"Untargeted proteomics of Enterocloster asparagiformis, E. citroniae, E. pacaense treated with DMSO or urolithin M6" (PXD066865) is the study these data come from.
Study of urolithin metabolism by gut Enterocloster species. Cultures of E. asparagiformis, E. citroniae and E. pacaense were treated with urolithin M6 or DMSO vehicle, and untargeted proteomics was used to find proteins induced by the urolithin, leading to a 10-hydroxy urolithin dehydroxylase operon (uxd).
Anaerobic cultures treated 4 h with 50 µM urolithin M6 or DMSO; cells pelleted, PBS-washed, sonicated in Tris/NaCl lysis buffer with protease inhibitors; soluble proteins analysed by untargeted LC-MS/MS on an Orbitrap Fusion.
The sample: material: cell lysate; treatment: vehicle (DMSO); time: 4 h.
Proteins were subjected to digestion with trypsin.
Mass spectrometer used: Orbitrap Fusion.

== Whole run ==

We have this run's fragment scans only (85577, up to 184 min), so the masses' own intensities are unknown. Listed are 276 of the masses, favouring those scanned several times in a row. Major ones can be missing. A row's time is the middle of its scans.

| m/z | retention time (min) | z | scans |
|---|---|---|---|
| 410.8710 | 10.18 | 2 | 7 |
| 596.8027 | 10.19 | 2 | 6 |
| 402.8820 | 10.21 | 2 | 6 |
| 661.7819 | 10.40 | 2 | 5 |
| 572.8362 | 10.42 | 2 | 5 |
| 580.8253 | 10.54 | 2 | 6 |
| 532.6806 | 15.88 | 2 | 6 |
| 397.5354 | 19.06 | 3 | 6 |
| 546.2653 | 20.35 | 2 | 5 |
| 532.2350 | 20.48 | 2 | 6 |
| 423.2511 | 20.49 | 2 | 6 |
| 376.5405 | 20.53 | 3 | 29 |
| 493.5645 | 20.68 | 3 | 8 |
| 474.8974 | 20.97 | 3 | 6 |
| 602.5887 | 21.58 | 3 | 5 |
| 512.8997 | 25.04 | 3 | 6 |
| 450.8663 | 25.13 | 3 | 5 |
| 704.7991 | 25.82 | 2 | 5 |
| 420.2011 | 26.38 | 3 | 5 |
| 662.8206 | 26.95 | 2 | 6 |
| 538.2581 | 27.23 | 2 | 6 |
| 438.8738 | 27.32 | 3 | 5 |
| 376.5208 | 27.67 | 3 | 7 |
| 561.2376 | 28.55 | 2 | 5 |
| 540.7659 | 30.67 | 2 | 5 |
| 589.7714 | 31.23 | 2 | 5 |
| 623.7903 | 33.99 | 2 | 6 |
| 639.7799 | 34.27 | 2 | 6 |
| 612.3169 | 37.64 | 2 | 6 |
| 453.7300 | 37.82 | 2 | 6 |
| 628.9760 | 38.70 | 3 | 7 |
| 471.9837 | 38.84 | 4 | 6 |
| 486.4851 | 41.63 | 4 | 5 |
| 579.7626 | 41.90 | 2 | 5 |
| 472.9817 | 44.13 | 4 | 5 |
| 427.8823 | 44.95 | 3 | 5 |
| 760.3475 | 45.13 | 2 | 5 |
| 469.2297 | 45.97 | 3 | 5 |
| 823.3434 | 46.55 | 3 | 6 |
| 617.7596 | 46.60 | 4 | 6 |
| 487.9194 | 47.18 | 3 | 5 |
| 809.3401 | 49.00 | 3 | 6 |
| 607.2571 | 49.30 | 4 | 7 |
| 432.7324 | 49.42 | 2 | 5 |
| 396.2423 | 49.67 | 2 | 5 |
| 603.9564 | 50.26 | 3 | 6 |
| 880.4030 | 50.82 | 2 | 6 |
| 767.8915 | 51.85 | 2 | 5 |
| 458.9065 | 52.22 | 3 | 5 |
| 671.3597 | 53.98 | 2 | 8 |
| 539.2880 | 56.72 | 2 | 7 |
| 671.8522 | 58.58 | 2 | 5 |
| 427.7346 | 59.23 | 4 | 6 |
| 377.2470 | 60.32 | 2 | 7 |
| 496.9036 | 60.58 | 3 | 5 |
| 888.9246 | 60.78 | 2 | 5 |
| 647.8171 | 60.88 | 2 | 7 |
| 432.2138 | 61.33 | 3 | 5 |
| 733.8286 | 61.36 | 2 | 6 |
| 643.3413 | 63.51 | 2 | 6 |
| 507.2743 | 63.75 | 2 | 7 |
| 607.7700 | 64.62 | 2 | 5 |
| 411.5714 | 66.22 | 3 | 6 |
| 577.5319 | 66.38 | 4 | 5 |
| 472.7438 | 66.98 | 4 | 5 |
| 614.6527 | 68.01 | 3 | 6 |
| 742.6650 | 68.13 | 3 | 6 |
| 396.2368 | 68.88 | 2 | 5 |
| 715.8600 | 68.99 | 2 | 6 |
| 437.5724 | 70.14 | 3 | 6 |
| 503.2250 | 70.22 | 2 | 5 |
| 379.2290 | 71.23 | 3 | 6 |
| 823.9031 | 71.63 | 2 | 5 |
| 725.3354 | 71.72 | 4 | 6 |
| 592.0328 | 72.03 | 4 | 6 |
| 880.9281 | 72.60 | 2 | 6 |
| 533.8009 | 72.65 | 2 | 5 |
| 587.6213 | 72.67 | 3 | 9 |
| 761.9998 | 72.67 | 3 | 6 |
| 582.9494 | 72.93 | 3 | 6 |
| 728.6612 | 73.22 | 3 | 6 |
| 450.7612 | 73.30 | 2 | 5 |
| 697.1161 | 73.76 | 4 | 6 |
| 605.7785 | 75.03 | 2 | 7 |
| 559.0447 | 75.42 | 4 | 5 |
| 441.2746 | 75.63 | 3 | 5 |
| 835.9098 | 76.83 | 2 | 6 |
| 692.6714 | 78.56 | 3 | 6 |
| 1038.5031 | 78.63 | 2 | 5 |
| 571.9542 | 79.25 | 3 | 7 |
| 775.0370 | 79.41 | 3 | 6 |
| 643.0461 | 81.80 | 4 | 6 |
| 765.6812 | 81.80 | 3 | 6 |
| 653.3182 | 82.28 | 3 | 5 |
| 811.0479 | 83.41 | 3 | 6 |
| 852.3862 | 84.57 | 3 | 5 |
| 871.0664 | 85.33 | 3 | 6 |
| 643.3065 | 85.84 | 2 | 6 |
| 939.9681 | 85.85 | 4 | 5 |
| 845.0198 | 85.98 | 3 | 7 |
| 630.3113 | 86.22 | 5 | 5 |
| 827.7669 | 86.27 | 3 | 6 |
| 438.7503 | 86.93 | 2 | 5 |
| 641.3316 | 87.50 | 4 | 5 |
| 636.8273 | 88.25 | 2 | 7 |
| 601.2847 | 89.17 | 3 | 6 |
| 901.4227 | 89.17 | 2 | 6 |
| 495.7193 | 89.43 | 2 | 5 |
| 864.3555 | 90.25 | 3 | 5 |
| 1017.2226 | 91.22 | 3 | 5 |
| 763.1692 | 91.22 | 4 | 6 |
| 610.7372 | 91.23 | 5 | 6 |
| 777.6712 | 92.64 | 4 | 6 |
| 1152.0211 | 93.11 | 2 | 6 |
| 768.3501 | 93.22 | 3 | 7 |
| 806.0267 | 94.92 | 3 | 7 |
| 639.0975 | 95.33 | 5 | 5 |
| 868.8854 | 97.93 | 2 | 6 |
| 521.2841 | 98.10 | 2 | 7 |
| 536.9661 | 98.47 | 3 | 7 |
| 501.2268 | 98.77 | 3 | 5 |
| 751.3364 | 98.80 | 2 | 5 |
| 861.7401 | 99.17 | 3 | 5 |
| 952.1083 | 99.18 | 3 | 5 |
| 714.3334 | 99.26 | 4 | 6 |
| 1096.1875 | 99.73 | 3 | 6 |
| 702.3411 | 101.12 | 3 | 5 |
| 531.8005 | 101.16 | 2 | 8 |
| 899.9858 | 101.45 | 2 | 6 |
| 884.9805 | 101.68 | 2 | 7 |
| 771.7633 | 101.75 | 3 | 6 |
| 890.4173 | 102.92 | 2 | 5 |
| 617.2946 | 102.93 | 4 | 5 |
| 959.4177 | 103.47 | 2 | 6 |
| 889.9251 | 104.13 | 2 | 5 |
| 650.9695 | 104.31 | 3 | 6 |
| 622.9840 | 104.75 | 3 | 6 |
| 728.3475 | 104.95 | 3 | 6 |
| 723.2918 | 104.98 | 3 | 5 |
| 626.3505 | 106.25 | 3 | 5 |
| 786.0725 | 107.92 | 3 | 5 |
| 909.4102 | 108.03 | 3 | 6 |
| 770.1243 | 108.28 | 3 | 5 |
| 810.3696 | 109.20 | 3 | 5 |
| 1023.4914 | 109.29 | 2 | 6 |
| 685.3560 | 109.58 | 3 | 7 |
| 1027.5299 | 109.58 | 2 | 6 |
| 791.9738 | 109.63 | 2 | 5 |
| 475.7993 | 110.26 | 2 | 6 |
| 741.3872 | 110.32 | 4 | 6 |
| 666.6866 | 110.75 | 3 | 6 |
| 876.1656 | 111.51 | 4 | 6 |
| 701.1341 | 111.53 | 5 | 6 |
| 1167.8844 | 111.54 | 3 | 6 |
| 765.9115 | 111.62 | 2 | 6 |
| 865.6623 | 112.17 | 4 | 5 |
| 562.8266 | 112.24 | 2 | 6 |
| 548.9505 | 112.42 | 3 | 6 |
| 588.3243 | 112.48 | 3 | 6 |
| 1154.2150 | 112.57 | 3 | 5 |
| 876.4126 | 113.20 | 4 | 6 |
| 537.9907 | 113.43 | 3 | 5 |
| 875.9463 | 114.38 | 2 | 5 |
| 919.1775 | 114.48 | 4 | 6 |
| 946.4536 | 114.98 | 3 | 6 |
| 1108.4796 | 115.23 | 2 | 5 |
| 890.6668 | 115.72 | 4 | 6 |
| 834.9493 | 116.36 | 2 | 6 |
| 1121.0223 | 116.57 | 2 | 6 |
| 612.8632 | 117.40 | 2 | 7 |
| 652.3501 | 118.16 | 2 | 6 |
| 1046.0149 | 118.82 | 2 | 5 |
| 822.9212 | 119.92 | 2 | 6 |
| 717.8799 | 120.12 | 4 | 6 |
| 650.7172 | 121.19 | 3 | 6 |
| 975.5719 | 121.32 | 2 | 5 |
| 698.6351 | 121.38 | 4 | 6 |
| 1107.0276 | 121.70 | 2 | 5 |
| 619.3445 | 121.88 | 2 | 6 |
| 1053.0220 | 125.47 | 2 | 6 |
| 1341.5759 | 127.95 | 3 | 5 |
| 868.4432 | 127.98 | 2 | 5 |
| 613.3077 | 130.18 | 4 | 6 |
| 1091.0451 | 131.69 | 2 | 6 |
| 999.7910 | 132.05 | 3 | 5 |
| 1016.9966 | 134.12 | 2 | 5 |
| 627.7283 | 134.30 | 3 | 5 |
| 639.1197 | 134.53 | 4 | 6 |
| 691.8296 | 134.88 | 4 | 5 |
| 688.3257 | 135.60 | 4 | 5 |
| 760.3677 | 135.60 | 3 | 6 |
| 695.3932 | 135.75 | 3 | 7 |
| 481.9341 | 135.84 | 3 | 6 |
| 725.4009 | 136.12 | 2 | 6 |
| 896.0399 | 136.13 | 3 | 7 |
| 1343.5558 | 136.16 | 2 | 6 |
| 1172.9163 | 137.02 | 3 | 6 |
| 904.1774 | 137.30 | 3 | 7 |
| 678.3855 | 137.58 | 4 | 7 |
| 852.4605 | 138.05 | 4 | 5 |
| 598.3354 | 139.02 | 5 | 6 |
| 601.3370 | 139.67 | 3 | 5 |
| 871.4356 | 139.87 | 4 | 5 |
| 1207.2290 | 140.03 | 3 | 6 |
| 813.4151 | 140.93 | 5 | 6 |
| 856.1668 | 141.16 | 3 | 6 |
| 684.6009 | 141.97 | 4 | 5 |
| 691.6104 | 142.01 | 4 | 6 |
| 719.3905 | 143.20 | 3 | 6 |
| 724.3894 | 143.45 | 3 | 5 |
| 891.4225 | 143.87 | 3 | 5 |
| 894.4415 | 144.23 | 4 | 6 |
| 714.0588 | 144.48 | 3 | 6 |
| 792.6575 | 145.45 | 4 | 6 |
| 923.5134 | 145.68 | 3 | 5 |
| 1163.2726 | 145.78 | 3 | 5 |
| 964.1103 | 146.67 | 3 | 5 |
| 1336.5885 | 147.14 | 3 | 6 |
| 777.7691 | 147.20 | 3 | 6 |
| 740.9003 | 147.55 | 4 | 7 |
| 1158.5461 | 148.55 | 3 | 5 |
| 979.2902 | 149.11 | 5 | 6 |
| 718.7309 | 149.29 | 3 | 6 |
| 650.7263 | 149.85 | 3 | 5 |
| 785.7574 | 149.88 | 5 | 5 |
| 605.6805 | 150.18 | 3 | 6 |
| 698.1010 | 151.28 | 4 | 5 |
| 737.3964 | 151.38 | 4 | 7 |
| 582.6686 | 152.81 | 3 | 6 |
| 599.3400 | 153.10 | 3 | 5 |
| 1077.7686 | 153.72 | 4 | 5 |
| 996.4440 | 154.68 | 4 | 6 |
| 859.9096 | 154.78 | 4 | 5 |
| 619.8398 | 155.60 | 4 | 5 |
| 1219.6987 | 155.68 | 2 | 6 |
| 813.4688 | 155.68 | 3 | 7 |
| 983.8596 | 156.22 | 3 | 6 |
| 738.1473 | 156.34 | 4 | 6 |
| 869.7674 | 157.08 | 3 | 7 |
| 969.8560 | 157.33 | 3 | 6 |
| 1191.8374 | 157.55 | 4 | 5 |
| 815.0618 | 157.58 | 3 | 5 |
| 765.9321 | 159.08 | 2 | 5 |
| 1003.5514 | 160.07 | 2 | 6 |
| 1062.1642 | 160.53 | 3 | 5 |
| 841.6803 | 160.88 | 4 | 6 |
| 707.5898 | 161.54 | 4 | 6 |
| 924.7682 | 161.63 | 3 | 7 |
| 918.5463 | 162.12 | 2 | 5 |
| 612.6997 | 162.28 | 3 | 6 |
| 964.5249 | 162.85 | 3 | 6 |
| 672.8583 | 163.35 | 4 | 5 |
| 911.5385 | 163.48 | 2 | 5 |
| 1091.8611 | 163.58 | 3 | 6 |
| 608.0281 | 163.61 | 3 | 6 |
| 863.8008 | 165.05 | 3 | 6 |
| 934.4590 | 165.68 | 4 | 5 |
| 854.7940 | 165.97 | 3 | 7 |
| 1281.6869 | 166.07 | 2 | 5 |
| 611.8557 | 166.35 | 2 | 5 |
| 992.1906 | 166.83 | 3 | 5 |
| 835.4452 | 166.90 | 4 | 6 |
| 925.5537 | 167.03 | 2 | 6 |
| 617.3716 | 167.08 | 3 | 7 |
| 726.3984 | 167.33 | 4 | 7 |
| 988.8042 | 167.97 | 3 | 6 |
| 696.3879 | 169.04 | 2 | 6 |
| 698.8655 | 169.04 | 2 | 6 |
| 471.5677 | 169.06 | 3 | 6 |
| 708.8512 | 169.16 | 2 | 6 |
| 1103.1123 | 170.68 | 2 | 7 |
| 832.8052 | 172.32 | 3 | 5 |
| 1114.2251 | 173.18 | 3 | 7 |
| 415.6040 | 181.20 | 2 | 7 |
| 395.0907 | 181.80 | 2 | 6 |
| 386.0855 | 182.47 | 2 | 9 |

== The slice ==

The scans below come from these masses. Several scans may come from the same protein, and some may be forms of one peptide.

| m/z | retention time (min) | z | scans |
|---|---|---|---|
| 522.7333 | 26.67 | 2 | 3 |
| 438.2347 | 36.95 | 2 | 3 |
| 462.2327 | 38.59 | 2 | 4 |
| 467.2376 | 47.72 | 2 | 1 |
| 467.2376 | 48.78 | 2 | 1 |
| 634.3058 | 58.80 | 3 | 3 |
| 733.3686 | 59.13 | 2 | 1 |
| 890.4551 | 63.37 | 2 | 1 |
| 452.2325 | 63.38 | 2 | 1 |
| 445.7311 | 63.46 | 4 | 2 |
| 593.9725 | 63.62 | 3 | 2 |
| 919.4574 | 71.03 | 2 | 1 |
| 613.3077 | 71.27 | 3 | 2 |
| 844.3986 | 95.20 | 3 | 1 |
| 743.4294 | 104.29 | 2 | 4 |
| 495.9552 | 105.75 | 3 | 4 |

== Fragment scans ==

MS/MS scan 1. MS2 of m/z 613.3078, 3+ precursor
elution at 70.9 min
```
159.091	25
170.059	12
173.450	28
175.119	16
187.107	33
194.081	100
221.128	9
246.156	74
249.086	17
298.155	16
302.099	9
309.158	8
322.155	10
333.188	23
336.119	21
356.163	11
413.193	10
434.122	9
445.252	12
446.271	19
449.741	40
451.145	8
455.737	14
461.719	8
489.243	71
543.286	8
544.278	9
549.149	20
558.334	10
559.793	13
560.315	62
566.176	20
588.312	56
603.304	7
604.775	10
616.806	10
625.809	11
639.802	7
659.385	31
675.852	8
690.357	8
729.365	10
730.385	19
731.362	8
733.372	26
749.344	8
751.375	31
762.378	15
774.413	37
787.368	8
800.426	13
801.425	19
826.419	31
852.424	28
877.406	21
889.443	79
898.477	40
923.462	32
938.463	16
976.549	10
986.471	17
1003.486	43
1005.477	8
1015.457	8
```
Ranked matches:
1. WK[Carboxymethyl]DEGIKATYVGADAR	0.65
2. WKDEGIK[Carboxymethyl]ATYVGADAR	0.05
3. anything else	0.30
From: D-galactose/methyl-galactoside binding periplasmic protein MglB (CLOSTASPAR_03035, C0D198, [Clostridium] asparagiforme), if the peptide is right
Peak annotations under the best match:
* 159.091 = immonium W
* 175.119 = y1
* 246.156 = y2
* 302.099 = int DEG
* 356.163 = b2-NH3
* 489.243 = y5
* 544.278 = b9++
* 588.312 = y6
* 616.806 = b10-H2O++
* 625.809 = b10++
* 675.852 = y13++
* 733.372 = y14++
* 751.375 = y7
* 787.368 = b6
* 826.419 = y15++
* 852.424 = y8
* 923.462 = y9

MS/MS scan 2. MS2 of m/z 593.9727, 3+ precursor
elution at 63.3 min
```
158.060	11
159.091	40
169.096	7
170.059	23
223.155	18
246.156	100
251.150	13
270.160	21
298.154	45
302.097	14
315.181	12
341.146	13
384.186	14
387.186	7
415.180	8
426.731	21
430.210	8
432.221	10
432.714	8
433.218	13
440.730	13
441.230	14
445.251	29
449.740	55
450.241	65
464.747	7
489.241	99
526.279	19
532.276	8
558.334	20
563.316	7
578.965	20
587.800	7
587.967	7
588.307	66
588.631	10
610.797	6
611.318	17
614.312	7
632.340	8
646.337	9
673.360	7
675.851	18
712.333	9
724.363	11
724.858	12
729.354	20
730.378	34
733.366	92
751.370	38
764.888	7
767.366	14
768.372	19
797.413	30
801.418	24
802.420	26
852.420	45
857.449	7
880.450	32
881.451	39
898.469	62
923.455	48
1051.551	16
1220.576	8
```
Ranked matches:
1. WKDEGIKATYVGADAR	0.99
From: D-galactose/methyl-galactoside binding periplasmic protein MglB (CLOSTASPAR_03035, C0D198, [Clostridium] asparagiforme)
Peak annotations:
* 159.091 = immonium W
* 246.156 = y2
* 298.154 = b2-NH3
* 302.097 = int DEG
* 315.181 = b2
* 415.180 = int DEGI
* 430.210 = b3
* 432.221 = y4
* 464.747 = b8++
* 489.241 = y5
* 526.279 = y10++
* 587.800 = b10-H2O++
* 587.967 = precursor-H2O+++
* 588.307 = y6
* 646.337 = b11++
* 675.851 = y13++
* 712.333 = b6-NH3
* 724.363 = y14-H2O++
* 724.858 = y14-NH3++
* 729.354 = b6
* 733.366 = y14++
* 751.370 = y7
* 797.413 = y15++
* 852.420 = y8
* 857.449 = b7
* 923.455 = y9
* 1051.551 = y10
Another precursor seems to contribute: HIGKDTDIPAGDIGVGGR (3+), giving b2 251.150, y5 445.251, y6 558.334, y7 673.360, y8 730.378, b7 767.366, y9 801.418, b8 880.450, y10 898.469

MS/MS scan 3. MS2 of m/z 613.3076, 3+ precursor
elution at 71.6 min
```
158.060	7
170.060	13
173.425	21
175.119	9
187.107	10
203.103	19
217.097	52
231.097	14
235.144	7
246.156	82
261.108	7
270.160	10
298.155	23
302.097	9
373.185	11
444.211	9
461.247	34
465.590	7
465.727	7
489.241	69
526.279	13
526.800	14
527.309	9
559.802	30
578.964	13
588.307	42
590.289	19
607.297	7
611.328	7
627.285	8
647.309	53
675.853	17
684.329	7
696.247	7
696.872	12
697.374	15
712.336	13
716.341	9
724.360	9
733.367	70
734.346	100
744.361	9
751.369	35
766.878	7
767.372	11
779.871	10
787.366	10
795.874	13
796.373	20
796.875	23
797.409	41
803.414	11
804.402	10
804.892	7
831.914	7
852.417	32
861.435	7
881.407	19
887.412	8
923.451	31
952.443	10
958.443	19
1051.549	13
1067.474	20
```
Against scan 2, this peptide measures about 58.00 Da heavier. Shared peaks include scan 2's y6, y7, y8, y9, y10, y10++, y13++ and y14++. Moved by the same mass: that scan's b2 to 373.185, b6 to 787.366.
Ranked matches:
1. WK[Carboxymethyl]DEGIKATYVGADAR	0.70
2. anything else	0.30
From: D-galactose/methyl-galactoside binding periplasmic protein MglB (CLOSTASPAR_03035, C0D198, [Clostridium] asparagiforme), if the peptide is right
Peak annotations:
* 175.119 = y1
* 246.156 = y2
* 302.097 = int DEG
* 373.185 = b2
* 489.241 = y5
* 526.279 = y10++
* 588.307 = y6
* 607.297 = precursor-H2O+++
* 611.328 = y12++
* 675.853 = y13++
* 724.360 = y14-H2O++
* 733.367 = y14++
* 734.346 = y7-NH3
* 751.369 = y7
* 787.366 = b6
* 796.875 = b14++
* 852.417 = y8
* 923.451 = y9
* 1051.549 = y10

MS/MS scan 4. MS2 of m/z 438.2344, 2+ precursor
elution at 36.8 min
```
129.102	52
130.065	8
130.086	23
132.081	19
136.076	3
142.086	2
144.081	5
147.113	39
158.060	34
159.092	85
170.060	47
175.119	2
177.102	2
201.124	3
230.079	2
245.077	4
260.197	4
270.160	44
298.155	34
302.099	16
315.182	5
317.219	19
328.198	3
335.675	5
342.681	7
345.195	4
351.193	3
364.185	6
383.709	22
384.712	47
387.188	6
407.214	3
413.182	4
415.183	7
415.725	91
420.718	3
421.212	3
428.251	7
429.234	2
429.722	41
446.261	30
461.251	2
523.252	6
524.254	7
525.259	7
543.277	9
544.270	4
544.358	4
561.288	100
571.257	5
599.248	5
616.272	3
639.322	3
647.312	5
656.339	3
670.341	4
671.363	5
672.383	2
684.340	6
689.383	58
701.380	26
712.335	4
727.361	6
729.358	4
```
Against scan 2, this peptide measures about 904.44 Da lighter. Recurring here: scan 2's b2 and b6. Shifted by that mass, divided by the ion's charge: that scan's y10 to 147.113 (y1 here), y15++ to 345.195 (y6++ here).
Ranked matches:
1. WKDEGIK	0.99
From: D-galactose/methyl-galactoside binding periplasmic protein MglB (CLOSTASPAR_03035, C0D198, [Clostridium] asparagiforme)
Peak annotations:
* 129.102 = y1-H2O
* 130.086 = y1-NH3
* 147.113 = y1
* 159.092 = immonium W
* 245.077 = int DE
* 260.197 = y2
* 298.155 = b2-NH3
* 302.099 = int DEG
* 315.182 = b2
* 317.219 = y3
* 345.195 = y6++
* 413.182 = b3-NH3
* 415.183 = int DEGI
* 428.251 = y4-H2O
* 429.234 = precursor-H2O++
* 429.722 = precursor-NH3++
* 446.261 = y4
* 543.277 = y5-H2O
* 561.288 = y5
* 599.248 = b5-NH3
* 616.272 = b5
* 689.383 = y6
* 712.335 = b6-NH3
* 729.358 = b6

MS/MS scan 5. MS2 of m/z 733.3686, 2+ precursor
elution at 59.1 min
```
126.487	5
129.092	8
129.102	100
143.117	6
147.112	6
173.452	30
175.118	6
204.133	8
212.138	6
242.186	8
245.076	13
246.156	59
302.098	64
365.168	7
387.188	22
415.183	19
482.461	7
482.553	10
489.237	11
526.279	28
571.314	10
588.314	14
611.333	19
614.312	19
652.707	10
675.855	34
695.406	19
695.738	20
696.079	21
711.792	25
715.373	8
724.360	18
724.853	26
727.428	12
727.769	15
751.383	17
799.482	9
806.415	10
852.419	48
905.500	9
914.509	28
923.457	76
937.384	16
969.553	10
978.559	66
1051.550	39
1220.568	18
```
Relative to scan 2, this peptide measures about 314.17 Da lighter. The peaks in common include scan 2's y5, y6, y7, y8, y9, y10, y10++ and y13++. Moved by the same mass: scan 2's b6 to 415.183 (b4 here).
Ranked matches:
1. DEGIKATYVGADAR	0.99
From: D-galactose/methyl-galactoside binding periplasmic protein MglB (CLOSTASPAR_03035, C0D198, [Clostridium] asparagiforme)
Peak annotations:
* 175.118 = y1
* 242.186 = int IK
* 245.076 = b2
* 246.156 = y2
* 302.098 = b3
* 387.188 = a4
* 415.183 = b4
* 489.237 = y5
* 526.279 = y10++
* 588.314 = y6
* 611.333 = y12++
* 614.312 = b6
* 675.855 = y13++
* 724.360 = precursor-H2O++
* 724.853 = precursor-NH3++
* 751.383 = y7
* 852.419 = y8
* 923.457 = y9
* 1051.550 = y10
* 1220.568 = b12

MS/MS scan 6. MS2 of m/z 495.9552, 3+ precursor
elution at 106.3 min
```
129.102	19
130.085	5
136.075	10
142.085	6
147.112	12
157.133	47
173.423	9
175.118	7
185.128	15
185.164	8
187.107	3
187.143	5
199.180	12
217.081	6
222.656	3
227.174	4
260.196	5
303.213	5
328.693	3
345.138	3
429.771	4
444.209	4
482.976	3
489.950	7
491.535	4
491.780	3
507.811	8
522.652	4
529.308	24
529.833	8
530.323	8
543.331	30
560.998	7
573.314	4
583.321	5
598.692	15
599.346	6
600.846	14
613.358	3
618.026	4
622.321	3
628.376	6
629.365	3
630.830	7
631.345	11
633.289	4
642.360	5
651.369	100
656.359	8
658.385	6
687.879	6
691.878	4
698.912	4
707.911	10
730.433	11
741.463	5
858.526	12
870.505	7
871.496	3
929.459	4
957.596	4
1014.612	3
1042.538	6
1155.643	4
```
Ranked matches:
1. ALTDAGVKVEELLK	0.99
From: D-galactose/methyl-galactoside binding periplasmic protein MglB (CLOSTASPAR_03035, C0D198, [Clostridium] asparagiforme)
Peak annotations:
* 129.102 = y1-H2O
* 130.085 = y1-NH3
* 147.112 = y1
* 157.133 = a2
* 185.128 = b2
* 187.143 = y3++
* 199.180 = int LL-CO
* 217.081 = int TD
* 227.174 = int LL
* 260.196 = y2
* 345.138 = int TDAG
* 429.771 = y7++
* 489.950 = precursor-H2O+++
* 507.811 = y9++
* 543.331 = y10++
* 600.846 = y11++
* 613.358 = y5-H2O
* 642.360 = y12-H2O++
* 651.369 = y12++
* 698.912 = y13-H2O++
* 707.911 = y13++
* 730.433 = y6
* 858.526 = y7
* 957.596 = y8
* 1014.612 = y9

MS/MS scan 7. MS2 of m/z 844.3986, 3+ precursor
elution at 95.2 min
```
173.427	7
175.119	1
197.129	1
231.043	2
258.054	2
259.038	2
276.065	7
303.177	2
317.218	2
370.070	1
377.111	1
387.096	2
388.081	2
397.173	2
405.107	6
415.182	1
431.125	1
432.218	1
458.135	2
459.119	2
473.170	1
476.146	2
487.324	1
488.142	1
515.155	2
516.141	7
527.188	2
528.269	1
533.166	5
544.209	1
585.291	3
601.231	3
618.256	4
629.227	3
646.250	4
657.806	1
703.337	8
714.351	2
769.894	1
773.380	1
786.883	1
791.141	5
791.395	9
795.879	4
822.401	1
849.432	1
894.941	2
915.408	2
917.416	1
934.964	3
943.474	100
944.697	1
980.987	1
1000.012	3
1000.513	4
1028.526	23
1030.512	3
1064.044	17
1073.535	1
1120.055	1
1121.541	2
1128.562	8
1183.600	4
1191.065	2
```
Ranked matches:
1. C[+58.0055]NEAGIPVVYINREPDAAEEQR	0.90
From: D-galactose/methyl-galactoside binding periplasmic protein MglB (CLOSTASPAR_03035, C0D198, [Clostridium] asparagiforme)
Peak annotations:
* 175.119 = y1
* 197.129 = int PV
* 258.054 = b2-H2O
* 259.038 = b2-NH3
* 276.065 = b2
* 303.177 = y2
* 377.111 = a3
* 387.096 = b3-H2O
* 388.081 = b3-NH3
* 405.107 = b3
* 432.218 = y3
* 458.135 = b4-H2O
* 459.119 = b4-NH3
* 476.146 = b4
* 515.155 = b5-H2O
* 516.141 = b5-NH3
* 533.166 = b5
* 618.256 = a6
* 629.227 = b6-NH3
* 646.250 = b6
* 657.806 = y11++
* 703.337 = y6
* 714.351 = y12++
* 795.879 = y13++
* 894.941 = y15++
* 915.408 = y8
* 934.964 = y16-NH3++
* 943.474 = y16++
* 1000.012 = y17++
* 1000.513 = y17++ 13C
* 1028.526 = y18++
* 1064.044 = y19++
* 1120.055 = y20-NH3++
* 1128.562 = y20++

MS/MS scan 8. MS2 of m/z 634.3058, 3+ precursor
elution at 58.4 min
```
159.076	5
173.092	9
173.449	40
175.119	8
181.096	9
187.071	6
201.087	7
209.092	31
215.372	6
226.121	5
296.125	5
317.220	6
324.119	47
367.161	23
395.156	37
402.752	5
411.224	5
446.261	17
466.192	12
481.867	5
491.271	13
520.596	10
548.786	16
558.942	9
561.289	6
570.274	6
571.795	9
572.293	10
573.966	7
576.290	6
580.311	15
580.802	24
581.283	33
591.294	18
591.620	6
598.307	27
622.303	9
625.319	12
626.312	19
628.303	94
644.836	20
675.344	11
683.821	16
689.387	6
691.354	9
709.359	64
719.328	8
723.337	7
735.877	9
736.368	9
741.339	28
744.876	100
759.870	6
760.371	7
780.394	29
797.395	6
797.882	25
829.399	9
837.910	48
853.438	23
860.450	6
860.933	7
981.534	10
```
Against scan 4, the neutral mass is about 1025.44 Da heavier. Shared peaks include scan 4's y3, y4, y5 and y6.
Ranked matches:
1. EPDAAEEQRWKDEGIK	0.99
From: D-galactose/methyl-galactoside binding periplasmic protein MglB (CLOSTASPAR_03035, C0D198, [Clostridium] asparagiforme)
Peak annotations:
* 159.076 = int DA-CO
* 173.092 = int AE-CO
* 187.071 = int DA
* 201.087 = int AE
* 209.092 = b2-H2O
* 317.220 = y3
* 324.119 = b3-H2O
* 395.156 = b4-H2O
* 446.261 = y4
* 466.192 = b5-H2O
* 520.596 = y13+++
* 558.942 = y14+++
* 561.289 = y5
* 580.311 = y9++
* 591.294 = y15+++
* 628.303 = precursor-H2O+++
* 644.836 = y10++
* 689.387 = y6
* 709.359 = y11++
* 719.328 = b12-H2O++
* 735.877 = y12-H2O++
* 736.368 = y12-NH3++
* 744.876 = y12++
* 780.394 = y13++
* 829.399 = y14-NH3++
* 837.910 = y14++

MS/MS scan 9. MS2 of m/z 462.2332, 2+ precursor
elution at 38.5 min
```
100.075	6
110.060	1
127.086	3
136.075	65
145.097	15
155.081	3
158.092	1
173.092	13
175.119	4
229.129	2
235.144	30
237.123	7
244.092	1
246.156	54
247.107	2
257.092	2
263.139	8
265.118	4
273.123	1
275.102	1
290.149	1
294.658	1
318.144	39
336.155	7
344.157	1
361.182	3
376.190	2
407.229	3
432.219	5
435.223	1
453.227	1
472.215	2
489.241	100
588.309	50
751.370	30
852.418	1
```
Compared with scan 5, the neutral mass is about 542.27 Da lighter. The peaks in common include that scan's y1, y2, y5, y6, y7 and y8.
Ranked matches:
1. ATYVGADAR	0.99
From: D-galactose/methyl-galactoside binding periplasmic protein MglB (CLOSTASPAR_03035, C0D198, [Clostridium] asparagiforme)
Peak annotations:
* 136.075 = immonium Y
* 145.097 = a2
* 155.081 = b2-H2O
* 158.092 = y1-NH3
* 173.092 = b2
* 175.119 = y1
* 229.129 = y2-NH3
* 235.144 = int YV-CO
* 237.123 = int TY-CO
* 244.092 = int GAD
* 246.156 = y2
* 247.107 = int TY-H2O
* 263.139 = int YV
* 265.118 = int TY
* 294.658 = y6++
* 318.144 = b3-H2O
* 336.155 = b3
* 344.157 = y3-NH3
* 361.182 = y3
* 376.190 = y7++
* 407.229 = a4
* 432.219 = y4
* 435.223 = b4
* 453.227 = precursor-H2O++
* 472.215 = y5-NH3
* 489.241 = y5
* 588.309 = y6
* 751.370 = y7
* 852.418 = y8

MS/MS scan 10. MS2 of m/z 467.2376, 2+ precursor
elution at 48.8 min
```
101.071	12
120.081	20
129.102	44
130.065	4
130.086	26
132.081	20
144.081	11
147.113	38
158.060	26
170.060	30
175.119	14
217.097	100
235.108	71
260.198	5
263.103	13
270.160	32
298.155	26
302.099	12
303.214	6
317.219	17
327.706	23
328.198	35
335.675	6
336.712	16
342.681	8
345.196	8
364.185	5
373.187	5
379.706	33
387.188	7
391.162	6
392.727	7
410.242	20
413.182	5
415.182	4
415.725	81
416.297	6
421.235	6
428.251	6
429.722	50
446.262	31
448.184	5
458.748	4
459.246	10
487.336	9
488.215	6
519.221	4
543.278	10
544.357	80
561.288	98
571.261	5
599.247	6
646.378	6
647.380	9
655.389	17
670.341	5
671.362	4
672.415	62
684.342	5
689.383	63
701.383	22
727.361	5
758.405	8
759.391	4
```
Ranked matches:
1. WK[Carboxymethyl]DEGIK	0.30
2. anything else	0.70
From: D-galactose/methyl-galactoside binding periplasmic protein MglB (CLOSTASPAR_03035, C0D198, [Clostridium] asparagiforme), if the peptide is right
Peak annotations:
* 129.102 = y1-H2O
* 130.086 = y1-NH3
* 147.113 = y1
* 260.198 = y2
* 317.219 = y3
* 345.196 = a2
* 373.187 = b2
* 428.251 = y4-H2O
* 446.262 = y4
* 488.215 = b3
* 543.278 = y5-H2O
* 561.288 = y5
* 599.247 = b4-H2O

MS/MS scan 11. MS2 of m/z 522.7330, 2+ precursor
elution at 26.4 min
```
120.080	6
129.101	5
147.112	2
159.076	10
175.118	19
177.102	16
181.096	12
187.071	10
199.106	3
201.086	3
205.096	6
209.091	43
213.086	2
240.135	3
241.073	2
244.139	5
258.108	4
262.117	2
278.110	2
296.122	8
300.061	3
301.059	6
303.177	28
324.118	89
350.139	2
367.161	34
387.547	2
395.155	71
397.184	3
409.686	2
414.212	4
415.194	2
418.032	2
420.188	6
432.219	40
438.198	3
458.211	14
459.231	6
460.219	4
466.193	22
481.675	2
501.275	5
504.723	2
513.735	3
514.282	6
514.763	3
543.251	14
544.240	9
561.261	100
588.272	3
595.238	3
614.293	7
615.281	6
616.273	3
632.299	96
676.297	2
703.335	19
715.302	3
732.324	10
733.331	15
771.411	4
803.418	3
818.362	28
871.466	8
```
Against scan 7, this peptide measures about 1486.72 Da lighter. Shared peaks include that scan's y1, y2, y3 and y6.
Ranked matches:
1. EPDAAEEQR	0.99
From: D-galactose/methyl-galactoside binding periplasmic protein MglB (CLOSTASPAR_03035, C0D198, [Clostridium] asparagiforme)
Peak annotations:
* 159.076 = int DA-CO
* 175.118 = y1
* 187.071 = int DA
* 199.106 = a2
* 201.086 = int AE
* 209.091 = b2-H2O
* 213.086 = int PD
* 258.108 = int EQ
* 303.177 = y2
* 324.118 = b3-H2O
* 395.155 = b4-H2O
* 409.686 = y7++
* 414.212 = y3-H2O
* 415.194 = y3-NH3
* 432.219 = y3
* 458.211 = y8++
* 466.193 = b5-H2O
* 543.251 = y4-H2O
* 544.240 = y4-NH3
* 561.261 = y4
* 595.238 = b6-H2O
* 614.293 = y5-H2O
* 632.299 = y5
* 703.335 = y6
* 818.362 = y7

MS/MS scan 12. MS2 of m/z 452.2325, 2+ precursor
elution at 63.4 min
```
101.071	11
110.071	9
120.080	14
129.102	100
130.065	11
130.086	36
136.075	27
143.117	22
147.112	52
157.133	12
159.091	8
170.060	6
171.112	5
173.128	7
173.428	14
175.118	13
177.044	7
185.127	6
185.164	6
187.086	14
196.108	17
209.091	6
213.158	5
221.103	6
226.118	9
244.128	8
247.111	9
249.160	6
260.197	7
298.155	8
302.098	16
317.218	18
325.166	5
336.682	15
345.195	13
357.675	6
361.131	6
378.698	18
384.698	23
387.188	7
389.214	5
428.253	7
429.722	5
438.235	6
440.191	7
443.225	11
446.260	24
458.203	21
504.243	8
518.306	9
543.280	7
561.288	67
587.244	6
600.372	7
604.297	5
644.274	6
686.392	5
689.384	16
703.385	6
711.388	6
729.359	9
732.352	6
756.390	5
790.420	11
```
Ranked matches: no reliable match

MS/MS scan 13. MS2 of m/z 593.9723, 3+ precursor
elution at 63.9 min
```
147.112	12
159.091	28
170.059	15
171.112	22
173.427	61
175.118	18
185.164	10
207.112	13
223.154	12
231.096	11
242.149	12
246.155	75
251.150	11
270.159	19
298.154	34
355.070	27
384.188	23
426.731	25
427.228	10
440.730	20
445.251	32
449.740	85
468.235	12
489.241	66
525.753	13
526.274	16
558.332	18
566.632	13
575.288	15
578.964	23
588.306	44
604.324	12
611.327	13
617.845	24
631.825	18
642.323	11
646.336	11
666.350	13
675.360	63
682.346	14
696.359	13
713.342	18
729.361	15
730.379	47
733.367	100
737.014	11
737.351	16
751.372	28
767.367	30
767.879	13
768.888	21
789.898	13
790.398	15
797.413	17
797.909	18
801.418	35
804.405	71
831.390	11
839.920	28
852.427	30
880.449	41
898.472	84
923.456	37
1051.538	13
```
Same precursor as scan 2. The peaks in common include scan 2's y6, y7, y8, y9, y10, y10++, y14++ and y15++.
Ranked matches:
1. WKDEGIKATYVGADAR	0.99
From: D-galactose/methyl-galactoside binding periplasmic protein MglB (CLOSTASPAR_03035, C0D198, [Clostridium] asparagiforme)
Peak annotations:
* 159.091 = immonium W
* 175.118 = y1
* 246.155 = y2
* 298.154 = b2-NH3
* 489.241 = y5
* 526.274 = y10++
* 588.306 = y6
* 611.327 = y12++
* 646.336 = b11++
* 729.361 = b6
* 733.367 = y14++
* 751.372 = y7
* 767.879 = b14++
* 797.413 = y15++
* 797.909 = y15++ 13C
* 852.427 = y8
* 923.456 = y9
* 1051.538 = y10
Another precursor seems to contribute: HIGKDTDIPAGDIGVGGR (3+), giving b2 251.150, y5 445.251, y6 558.332, y8 730.379, b7 767.367, y9 801.418, b8 880.449, y10 898.472

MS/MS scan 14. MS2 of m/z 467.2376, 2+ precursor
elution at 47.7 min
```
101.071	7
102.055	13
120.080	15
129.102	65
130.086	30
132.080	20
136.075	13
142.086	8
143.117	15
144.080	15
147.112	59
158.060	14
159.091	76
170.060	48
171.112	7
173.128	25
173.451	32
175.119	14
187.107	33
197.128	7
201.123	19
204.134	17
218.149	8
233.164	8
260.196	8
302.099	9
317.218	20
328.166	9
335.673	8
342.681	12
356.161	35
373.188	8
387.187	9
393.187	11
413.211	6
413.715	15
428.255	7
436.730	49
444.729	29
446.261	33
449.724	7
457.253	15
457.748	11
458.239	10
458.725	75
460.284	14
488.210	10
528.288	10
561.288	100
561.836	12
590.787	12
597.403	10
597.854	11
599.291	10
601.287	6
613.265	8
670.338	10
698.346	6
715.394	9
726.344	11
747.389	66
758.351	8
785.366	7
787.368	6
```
Compared with scan 4, this peptide measures about 58.01 Da heavier. Shared peaks include scan 4's y1, y2, y3, y4 and y5. Shifted by that mass: that scan's b2 to 373.188, b6 to 787.368, y6 to 747.389.
Ranked matches:
1. WK[Carboxymethyl]DEGIK	0.75
2. anything else	0.25
From: D-galactose/methyl-galactoside binding periplasmic protein MglB (CLOSTASPAR_03035, C0D198, [Clostridium] asparagiforme), if the peptide is right
Peak annotations:
* 102.055 = immonium E
* 129.102 = y1-H2O
* 130.086 = y1-NH3
* 143.117 = int GI-CO
* 147.112 = y1
* 159.091 = immonium W
* 171.112 = int GI
* 260.196 = y2
* 302.099 = int DEG
* 317.218 = y3
* 356.161 = b2-NH3
* 373.188 = b2
* 428.255 = y4-H2O
* 446.261 = y4
* 458.239 = precursor-H2O++
* 458.725 = precursor-NH3++
* 488.210 = b3
* 561.288 = y5
* 747.389 = y6
* 787.368 = b6

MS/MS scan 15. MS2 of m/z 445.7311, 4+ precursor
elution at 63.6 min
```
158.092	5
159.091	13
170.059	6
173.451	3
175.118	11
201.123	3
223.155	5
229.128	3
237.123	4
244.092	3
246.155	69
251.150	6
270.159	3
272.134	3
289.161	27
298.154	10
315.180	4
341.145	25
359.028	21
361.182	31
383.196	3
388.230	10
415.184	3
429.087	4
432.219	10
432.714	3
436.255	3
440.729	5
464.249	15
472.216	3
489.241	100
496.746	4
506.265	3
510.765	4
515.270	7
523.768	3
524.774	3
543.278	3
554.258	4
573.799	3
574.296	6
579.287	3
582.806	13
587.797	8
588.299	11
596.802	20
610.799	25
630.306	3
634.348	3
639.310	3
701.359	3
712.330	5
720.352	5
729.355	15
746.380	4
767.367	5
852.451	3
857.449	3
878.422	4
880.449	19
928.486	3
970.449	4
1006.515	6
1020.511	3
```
The same neutral mass as scan 13, at another charge and at about the same time. The peaks in common include scan 13's b6, y1, y2 and y5.
Ranked matches:
1. WKDEGIKATYVGADAR	0.99
From: D-galactose/methyl-galactoside binding periplasmic protein MglB (CLOSTASPAR_03035, C0D198, [Clostridium] asparagiforme)
Peak annotations:
* 158.092 = b2++
* 159.091 = immonium W
* 175.118 = y1
* 229.128 = y2-NH3
* 244.092 = int GAD
* 246.155 = y2
* 298.154 = b2-NH3
* 315.180 = b2
* 361.182 = y3
* 415.184 = int DEGI
* 432.219 = y4
* 464.249 = int KATY
* 472.216 = y5-NH3
* 489.241 = y5
* 506.265 = b9-H2O++
* 515.270 = b9++
* 587.797 = b10-H2O++
* 588.299 = b10-H2O++ 13C
* 596.802 = b10++
* 701.359 = b13-H2O++
* 712.330 = b6-NH3
* 729.355 = b6
* 857.449 = b7
* 928.486 = b8
Another precursor seems to contribute: HIGKDTDIPAGDIGVGGR (4+), giving b2 251.150, y3 289.161, y4 388.230, b7 767.367, b8 880.449

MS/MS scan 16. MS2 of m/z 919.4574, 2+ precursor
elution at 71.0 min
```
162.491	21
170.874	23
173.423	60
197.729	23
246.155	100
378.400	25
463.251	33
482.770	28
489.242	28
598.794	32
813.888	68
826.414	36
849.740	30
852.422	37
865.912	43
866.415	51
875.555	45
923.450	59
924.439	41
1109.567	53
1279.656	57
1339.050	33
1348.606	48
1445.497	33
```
Ranked matches:
1. WKDEGIK[Carboxymethyl]ATYVGADAR	0.40
2. anything else	0.60
From: D-galactose/methyl-galactoside binding periplasmic protein MglB (CLOSTASPAR_03035, C0D198, [Clostridium] asparagiforme), if the peptide is right
Peak annotations:
* 246.155 = y2
* 489.242 = y5
* 826.414 = y15++
* 852.422 = y8
* 923.450 = y9
* 1109.567 = y10
* 1279.656 = y12

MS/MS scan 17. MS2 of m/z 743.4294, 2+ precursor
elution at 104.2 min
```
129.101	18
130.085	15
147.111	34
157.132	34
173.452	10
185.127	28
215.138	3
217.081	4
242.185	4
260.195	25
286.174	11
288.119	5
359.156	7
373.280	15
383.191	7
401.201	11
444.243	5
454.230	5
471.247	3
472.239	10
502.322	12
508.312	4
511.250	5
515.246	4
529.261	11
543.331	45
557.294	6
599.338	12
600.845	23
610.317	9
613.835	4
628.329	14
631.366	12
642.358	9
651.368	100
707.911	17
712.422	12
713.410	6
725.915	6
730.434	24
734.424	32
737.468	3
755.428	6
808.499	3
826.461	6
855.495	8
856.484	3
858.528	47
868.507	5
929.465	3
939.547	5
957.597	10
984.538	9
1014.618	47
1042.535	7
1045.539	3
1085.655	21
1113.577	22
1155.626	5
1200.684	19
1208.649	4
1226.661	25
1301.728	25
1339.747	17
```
Same neutral mass as scan 6, in a different charge state, but 2 min earlier. The peaks in common include scan 6's y6, y7, y8, y9, y10++, y11++, y12++ and y13++.
Ranked matches:
1. ALTDAGVKVEELLK	0.99
From: D-galactose/methyl-galactoside binding periplasmic protein MglB (CLOSTASPAR_03035, C0D198, [Clostridium] asparagiforme)
Peak annotations:
* 129.101 = y1-H2O
* 130.085 = y1-NH3
* 147.111 = y1
* 157.132 = a2
* 185.127 = b2
* 215.138 = int LT
* 217.081 = int TD
* 242.185 = y2-H2O
* 260.195 = y2
* 286.174 = b3
* 288.119 = int TDA
* 373.280 = y3
* 383.191 = b4-H2O
* 401.201 = b4
* 444.243 = a5
* 454.230 = b5-H2O
* 471.247 = int VEEL
* 472.239 = b5
* 502.322 = y4
* 511.250 = b6-H2O
* 529.261 = b6
* 543.331 = y10++
* 557.294 = b11++
* 600.845 = y11++
* 610.317 = b7-H2O
* 613.835 = b12++
* 628.329 = b7
* 631.366 = y5
* 642.358 = y12-H2O++
* 651.368 = y12++
* 707.911 = y13++
* 712.422 = y6-H2O
* 713.410 = y6-NH3
* 730.434 = y6
* 734.424 = precursor-H2O++
* 855.495 = b9
* 858.528 = y7
* 957.597 = y8
* 984.538 = b10
* 1014.618 = y9
* 1085.655 = y10
* 1113.577 = b11
* 1200.684 = y11
* 1208.649 = b12-H2O
* 1226.661 = b12
* 1301.728 = y12
* 1339.747 = b13

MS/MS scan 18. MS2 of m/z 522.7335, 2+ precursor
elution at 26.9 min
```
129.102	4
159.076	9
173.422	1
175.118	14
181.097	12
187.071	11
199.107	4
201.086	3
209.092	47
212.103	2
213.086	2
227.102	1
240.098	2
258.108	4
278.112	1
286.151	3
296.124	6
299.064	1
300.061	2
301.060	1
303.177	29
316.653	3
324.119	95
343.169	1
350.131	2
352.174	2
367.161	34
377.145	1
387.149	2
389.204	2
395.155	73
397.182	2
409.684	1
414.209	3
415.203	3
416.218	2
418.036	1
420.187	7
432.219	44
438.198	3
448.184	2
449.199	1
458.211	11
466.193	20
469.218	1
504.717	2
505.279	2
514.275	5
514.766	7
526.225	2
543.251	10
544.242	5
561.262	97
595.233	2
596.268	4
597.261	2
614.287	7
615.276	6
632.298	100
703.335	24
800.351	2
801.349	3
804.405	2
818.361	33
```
Same precursor as scan 11 and at about the same time. Recurring here: that scan's y2, y3, y4, y5, y6, y7, y7++ and y8++.
Ranked matches:
1. EPDAAEEQR	0.99
From: D-galactose/methyl-galactoside binding periplasmic protein MglB (CLOSTASPAR_03035, C0D198, [Clostridium] asparagiforme)
Peak annotations:
* 159.076 = int DA-CO
* 175.118 = y1
* 187.071 = int DA
* 199.107 = a2
* 201.086 = int AE
* 209.092 = b2-H2O
* 213.086 = int PD
* 227.102 = b2
* 240.098 = int EQ-H2O
* 258.108 = int EQ
* 286.151 = y2-NH3
* 303.177 = y2
* 316.653 = y5++
* 324.119 = b3-H2O
* 343.169 = y6-H2O++
* 352.174 = y6++
* 387.149 = int EEQ
* 395.155 = b4-H2O
* 409.684 = y7++
* 414.209 = y3-H2O
* 432.219 = y3
* 458.211 = y8++
* 466.193 = b5-H2O
* 543.251 = y4-H2O
* 561.262 = y4
* 595.233 = b6-H2O
* 614.287 = y5-H2O
* 615.276 = y5-NH3
* 632.298 = y5
* 703.335 = y6
* 800.351 = y7-H2O
* 801.349 = y7-H2O 13C
* 818.361 = y7

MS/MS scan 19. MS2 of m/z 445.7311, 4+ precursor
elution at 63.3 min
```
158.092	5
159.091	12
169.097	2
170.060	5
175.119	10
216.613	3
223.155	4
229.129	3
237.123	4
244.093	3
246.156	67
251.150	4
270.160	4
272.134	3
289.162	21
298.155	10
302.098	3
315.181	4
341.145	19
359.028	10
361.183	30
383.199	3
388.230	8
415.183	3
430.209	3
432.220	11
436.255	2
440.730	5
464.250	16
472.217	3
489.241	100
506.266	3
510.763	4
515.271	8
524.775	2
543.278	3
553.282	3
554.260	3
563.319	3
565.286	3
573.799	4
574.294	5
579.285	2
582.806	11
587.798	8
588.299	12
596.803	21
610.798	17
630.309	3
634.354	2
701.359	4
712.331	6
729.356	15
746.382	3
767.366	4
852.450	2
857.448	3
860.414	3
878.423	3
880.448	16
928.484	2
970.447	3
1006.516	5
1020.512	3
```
The same precursor as scan 15 and at about the same time. Recurring here: scan 15's b8, b9++, b10++, y1, y2, y3, y4 and y5.
Ranked matches:
1. WKDEGIKATYVGADAR	0.99
From: D-galactose/methyl-galactoside binding periplasmic protein MglB (CLOSTASPAR_03035, C0D198, [Clostridium] asparagiforme)
Peak annotations:
* 158.092 = b2++
* 159.091 = immonium W
* 175.119 = y1
* 216.613 = y4++
* 229.129 = y2-NH3
* 244.093 = int GAD
* 246.156 = y2
* 298.155 = b2-NH3
* 302.098 = int DEG
* 315.181 = b2
* 361.183 = y3
* 415.183 = int DEGI
* 430.209 = b3
* 432.220 = y4
* 464.250 = int KATY
* 472.217 = y5-NH3
* 489.241 = y5
* 506.266 = b9-H2O++
* 515.271 = b9++
* 587.798 = b10-H2O++
* 588.299 = b10-H2O++ 13C
* 596.803 = b10++
* 701.359 = b13-H2O++
* 712.331 = b6-NH3
* 729.356 = b6
* 857.448 = b7
* 928.484 = b8
Another precursor seems to contribute: HIGKDTDIPAGDIGVGGR (4+), giving b2 251.150, y3 289.162, y4 388.230, b7 767.366, b8 880.448

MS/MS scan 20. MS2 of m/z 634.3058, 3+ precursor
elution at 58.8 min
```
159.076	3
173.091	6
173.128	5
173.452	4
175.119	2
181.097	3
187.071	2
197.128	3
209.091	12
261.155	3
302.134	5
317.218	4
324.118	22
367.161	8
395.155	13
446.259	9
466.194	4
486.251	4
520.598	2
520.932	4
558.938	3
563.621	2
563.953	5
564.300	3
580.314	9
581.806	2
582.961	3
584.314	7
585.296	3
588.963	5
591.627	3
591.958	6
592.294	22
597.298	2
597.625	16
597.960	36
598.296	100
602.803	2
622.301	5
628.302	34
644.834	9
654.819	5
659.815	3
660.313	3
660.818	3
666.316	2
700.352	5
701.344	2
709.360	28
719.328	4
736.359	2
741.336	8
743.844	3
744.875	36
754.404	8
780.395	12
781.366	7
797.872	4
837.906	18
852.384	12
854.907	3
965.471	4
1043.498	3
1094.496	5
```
Same precursor as scan 8 and at about the same time. Recurring here: scan 8's y9++, y10++, y11++, y12++, y13++, y13+++, y14++ and y14+++.
Ranked matches:
1. EPDAAEEQRWKDEGIK	0.99
From: D-galactose/methyl-galactoside binding periplasmic protein MglB (CLOSTASPAR_03035, C0D198, [Clostridium] asparagiforme)
Peak annotations:
* 209.091 = b2-H2O
* 317.218 = y3
* 324.118 = b3-H2O
* 395.155 = b4-H2O
* 446.259 = y4
* 466.194 = b5-H2O
* 520.598 = y13+++
* 520.932 = y13+++ 13C
* 558.938 = y14+++
* 580.314 = y9++
* 628.302 = precursor-H2O+++
* 644.834 = y10++
* 700.352 = y11-H2O++
* 709.360 = y11++
* 719.328 = b12-H2O++
* 736.359 = y12-NH3++
* 744.875 = y12++
* 780.395 = y13++
* 837.906 = y14++

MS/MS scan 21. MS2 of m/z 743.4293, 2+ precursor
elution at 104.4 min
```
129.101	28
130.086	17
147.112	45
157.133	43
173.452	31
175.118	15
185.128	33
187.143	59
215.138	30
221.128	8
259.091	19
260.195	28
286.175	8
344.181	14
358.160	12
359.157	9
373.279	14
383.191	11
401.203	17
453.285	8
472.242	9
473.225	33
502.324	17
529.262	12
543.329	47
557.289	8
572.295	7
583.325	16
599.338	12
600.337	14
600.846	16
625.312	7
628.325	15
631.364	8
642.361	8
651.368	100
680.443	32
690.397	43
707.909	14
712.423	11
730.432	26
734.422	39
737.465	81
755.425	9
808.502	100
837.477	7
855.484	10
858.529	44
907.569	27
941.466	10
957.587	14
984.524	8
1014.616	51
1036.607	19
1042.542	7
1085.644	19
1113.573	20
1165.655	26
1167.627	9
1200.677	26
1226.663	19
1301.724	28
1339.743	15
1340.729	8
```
The same precursor as scan 17 and at about the same time. Recurring here: that scan's y9, y10, y10++, y11, y11++, y12, y12++ and y13++.
Ranked matches:
1. ALTDAGVKVEELLK	0.99
From: D-galactose/methyl-galactoside binding periplasmic protein MglB (CLOSTASPAR_03035, C0D198, [Clostridium] asparagiforme)
Peak annotations:
* 129.101 = y1-H2O
* 130.086 = y1-NH3
* 147.112 = y1
* 157.133 = a2
* 185.128 = b2
* 187.143 = int LT-CO
* 215.138 = int LT
* 259.091 = int EE
* 260.195 = y2
* 286.175 = b3
* 358.160 = int VEE
* 373.279 = y3
* 383.191 = b4-H2O
* 401.203 = b4
* 472.242 = b5
* 502.324 = y4
* 529.262 = b6
* 543.329 = y10++
* 557.289 = b11++
* 600.846 = y11++
* 628.325 = b7
* 631.364 = y5
* 642.361 = y12-H2O++
* 651.368 = y12++
* 707.909 = y13++
* 712.423 = y6-H2O
* 730.432 = y6
* 734.422 = precursor-H2O++
* 837.477 = b9-H2O
* 855.484 = b9
* 858.529 = y7
* 957.587 = y8
* 984.524 = b10
* 1014.616 = y9
* 1085.644 = y10
* 1113.573 = b11
* 1200.677 = y11
* 1226.663 = b12
* 1301.724 = y12
* 1339.743 = b13

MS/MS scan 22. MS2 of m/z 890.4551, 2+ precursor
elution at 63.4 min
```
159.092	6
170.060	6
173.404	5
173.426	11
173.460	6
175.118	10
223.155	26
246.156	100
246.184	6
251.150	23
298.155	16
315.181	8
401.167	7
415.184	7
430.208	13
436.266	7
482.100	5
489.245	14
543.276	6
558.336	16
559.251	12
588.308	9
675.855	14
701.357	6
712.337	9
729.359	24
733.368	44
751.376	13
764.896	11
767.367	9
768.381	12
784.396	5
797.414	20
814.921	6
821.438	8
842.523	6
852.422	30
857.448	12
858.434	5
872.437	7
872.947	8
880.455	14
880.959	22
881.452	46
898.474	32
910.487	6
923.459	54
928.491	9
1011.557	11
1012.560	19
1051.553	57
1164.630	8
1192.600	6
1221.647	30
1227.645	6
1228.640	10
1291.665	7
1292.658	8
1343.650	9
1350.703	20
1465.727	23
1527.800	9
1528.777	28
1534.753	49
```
Same neutral mass as scan 15, at another charge and at about the same time. Shared peaks include scan 15's b2, b6, b7, b8, y1, y2 and y5.
Ranked matches:
1. WKDEGIKATYVGADAR	0.99
From: D-galactose/methyl-galactoside binding periplasmic protein MglB (CLOSTASPAR_03035, C0D198, [Clostridium] asparagiforme)
Peak annotations:
* 159.092 = immonium W
* 175.118 = y1
* 246.156 = y2
* 298.155 = b2-NH3
* 315.181 = b2
* 415.184 = int DEGI
* 430.208 = b3
* 489.245 = y5
* 559.251 = b4
* 588.308 = y6
* 675.855 = y13++
* 701.357 = b13-H2O++
* 712.337 = b6-NH3
* 729.359 = b6
* 733.368 = y14++
* 751.376 = y7
* 797.414 = y15++
* 852.422 = y8
* 857.448 = b7
* 881.452 = precursor-H2O++
* 910.487 = b8-H2O
* 923.459 = y9
* 928.491 = b8
* 1051.553 = y10
* 1164.630 = y11
* 1192.600 = b10
* 1221.647 = y12
* 1291.665 = b11
* 1292.658 = b11 13C
* 1350.703 = y13
* 1465.727 = y14
* 1534.753 = b14

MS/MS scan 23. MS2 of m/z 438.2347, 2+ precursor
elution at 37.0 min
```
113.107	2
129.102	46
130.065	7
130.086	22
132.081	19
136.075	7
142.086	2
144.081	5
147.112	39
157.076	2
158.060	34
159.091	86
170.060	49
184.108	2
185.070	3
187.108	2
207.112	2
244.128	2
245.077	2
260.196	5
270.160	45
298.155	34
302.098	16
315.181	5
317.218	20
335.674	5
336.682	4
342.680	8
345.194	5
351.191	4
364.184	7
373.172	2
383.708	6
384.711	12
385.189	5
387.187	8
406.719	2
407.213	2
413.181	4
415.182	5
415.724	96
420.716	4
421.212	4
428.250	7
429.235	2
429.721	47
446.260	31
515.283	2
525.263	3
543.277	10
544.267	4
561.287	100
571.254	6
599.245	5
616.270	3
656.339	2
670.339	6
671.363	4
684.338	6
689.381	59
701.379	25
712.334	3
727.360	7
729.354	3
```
The same precursor as scan 4 and at about the same time. Recurring here: scan 4's b6, y1, y2, y3, y4, y5, y6 and y6++.
Ranked matches:
1. WKDEGIK	0.99
From: D-galactose/methyl-galactoside binding periplasmic protein MglB (CLOSTASPAR_03035, C0D198, [Clostridium] asparagiforme)
Peak annotations:
* 129.102 = y1-H2O
* 130.086 = y1-NH3
* 147.112 = y1
* 159.091 = immonium W
* 244.128 = int KD
* 245.077 = int DE
* 260.196 = y2
* 298.155 = b2-NH3
* 302.098 = int DEG
* 315.181 = b2
* 317.218 = y3
* 336.682 = y6-NH3++
* 345.194 = y6++
* 373.172 = int KDE
* 413.181 = b3-NH3
* 415.182 = int DEGI
* 428.250 = y4-H2O
* 429.721 = precursor-NH3++
* 446.260 = y4
* 543.277 = y5-H2O
* 561.287 = y5
* 599.245 = b5-NH3
* 616.270 = b5
* 689.381 = y6
* 712.334 = b6-NH3
* 729.354 = b6

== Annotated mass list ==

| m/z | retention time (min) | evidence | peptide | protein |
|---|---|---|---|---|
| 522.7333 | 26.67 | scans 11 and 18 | EPDAAEEQR | D-galactose/methyl-galactoside binding periplasmic protein MglB (C0D198) |
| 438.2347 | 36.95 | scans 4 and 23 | WKDEGIK | D-galactose/methyl-galactoside binding periplasmic protein MglB (C0D198) |
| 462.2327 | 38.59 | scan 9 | ATYVGADAR | D-galactose/methyl-galactoside binding periplasmic protein MglB (C0D198) |
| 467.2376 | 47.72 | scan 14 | WK[Carboxymethyl]DEGIK (uncertain) | D-galactose/methyl-galactoside binding periplasmic protein MglB (C0D198), if the peptide is right |
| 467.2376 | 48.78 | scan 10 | WK[Carboxymethyl]DEGIK (only a guess) | D-galactose/methyl-galactoside binding periplasmic protein MglB (C0D198), if the peptide is right |
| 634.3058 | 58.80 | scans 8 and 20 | EPDAAEEQRWKDEGIK | D-galactose/methyl-galactoside binding periplasmic protein MglB (C0D198) |
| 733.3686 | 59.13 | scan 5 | DEGIKATYVGADAR | D-galactose/methyl-galactoside binding periplasmic protein MglB (C0D198) |
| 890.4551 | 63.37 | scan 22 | WKDEGIKATYVGADAR | D-galactose/methyl-galactoside binding periplasmic protein MglB (C0D198) |
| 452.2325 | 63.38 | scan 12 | unknown | - |
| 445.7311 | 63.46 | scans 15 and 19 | WKDEGIKATYVGADAR | D-galactose/methyl-galactoside binding periplasmic protein MglB (C0D198) |
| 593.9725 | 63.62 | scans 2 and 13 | WKDEGIKATYVGADAR | D-galactose/methyl-galactoside binding periplasmic protein MglB (C0D198) |
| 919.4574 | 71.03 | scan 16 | WKDEGIK[Carboxymethyl]ATYVGADAR (only a guess) | D-galactose/methyl-galactoside binding periplasmic protein MglB (C0D198), if the peptide is right |
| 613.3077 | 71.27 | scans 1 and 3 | WK[Carboxymethyl]DEGIKATYVGADAR (uncertain) | D-galactose/methyl-galactoside binding periplasmic protein MglB (C0D198), if the peptide is right |
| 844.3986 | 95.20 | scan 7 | C[+58.0055]NEAGIPVVYINREPDAAEEQR | D-galactose/methyl-galactoside binding periplasmic protein MglB (C0D198) |
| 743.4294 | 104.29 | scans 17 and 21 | ALTDAGVKVEELLK | D-galactose/methyl-galactoside binding periplasmic protein MglB (C0D198) |
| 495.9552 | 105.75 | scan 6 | ALTDAGVKVEELLK | D-galactose/methyl-galactoside binding periplasmic protein MglB (C0D198) |

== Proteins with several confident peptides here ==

- Scans 2, 4, 5, 6, 7, 8, 9, 11, 13, 15, 17, 18, 19, 20, 21, 22 and 23: 8 peptides of D-galactose/methyl-galactoside binding periplasmic protein MglB (CLOSTASPAR_03035, C0D198, [Clostridium] asparagiforme). These scans cover residues 189-226 and 275-288 of its 414 residues. Scans 1, 3, 10, 14 and 16 may belong here too.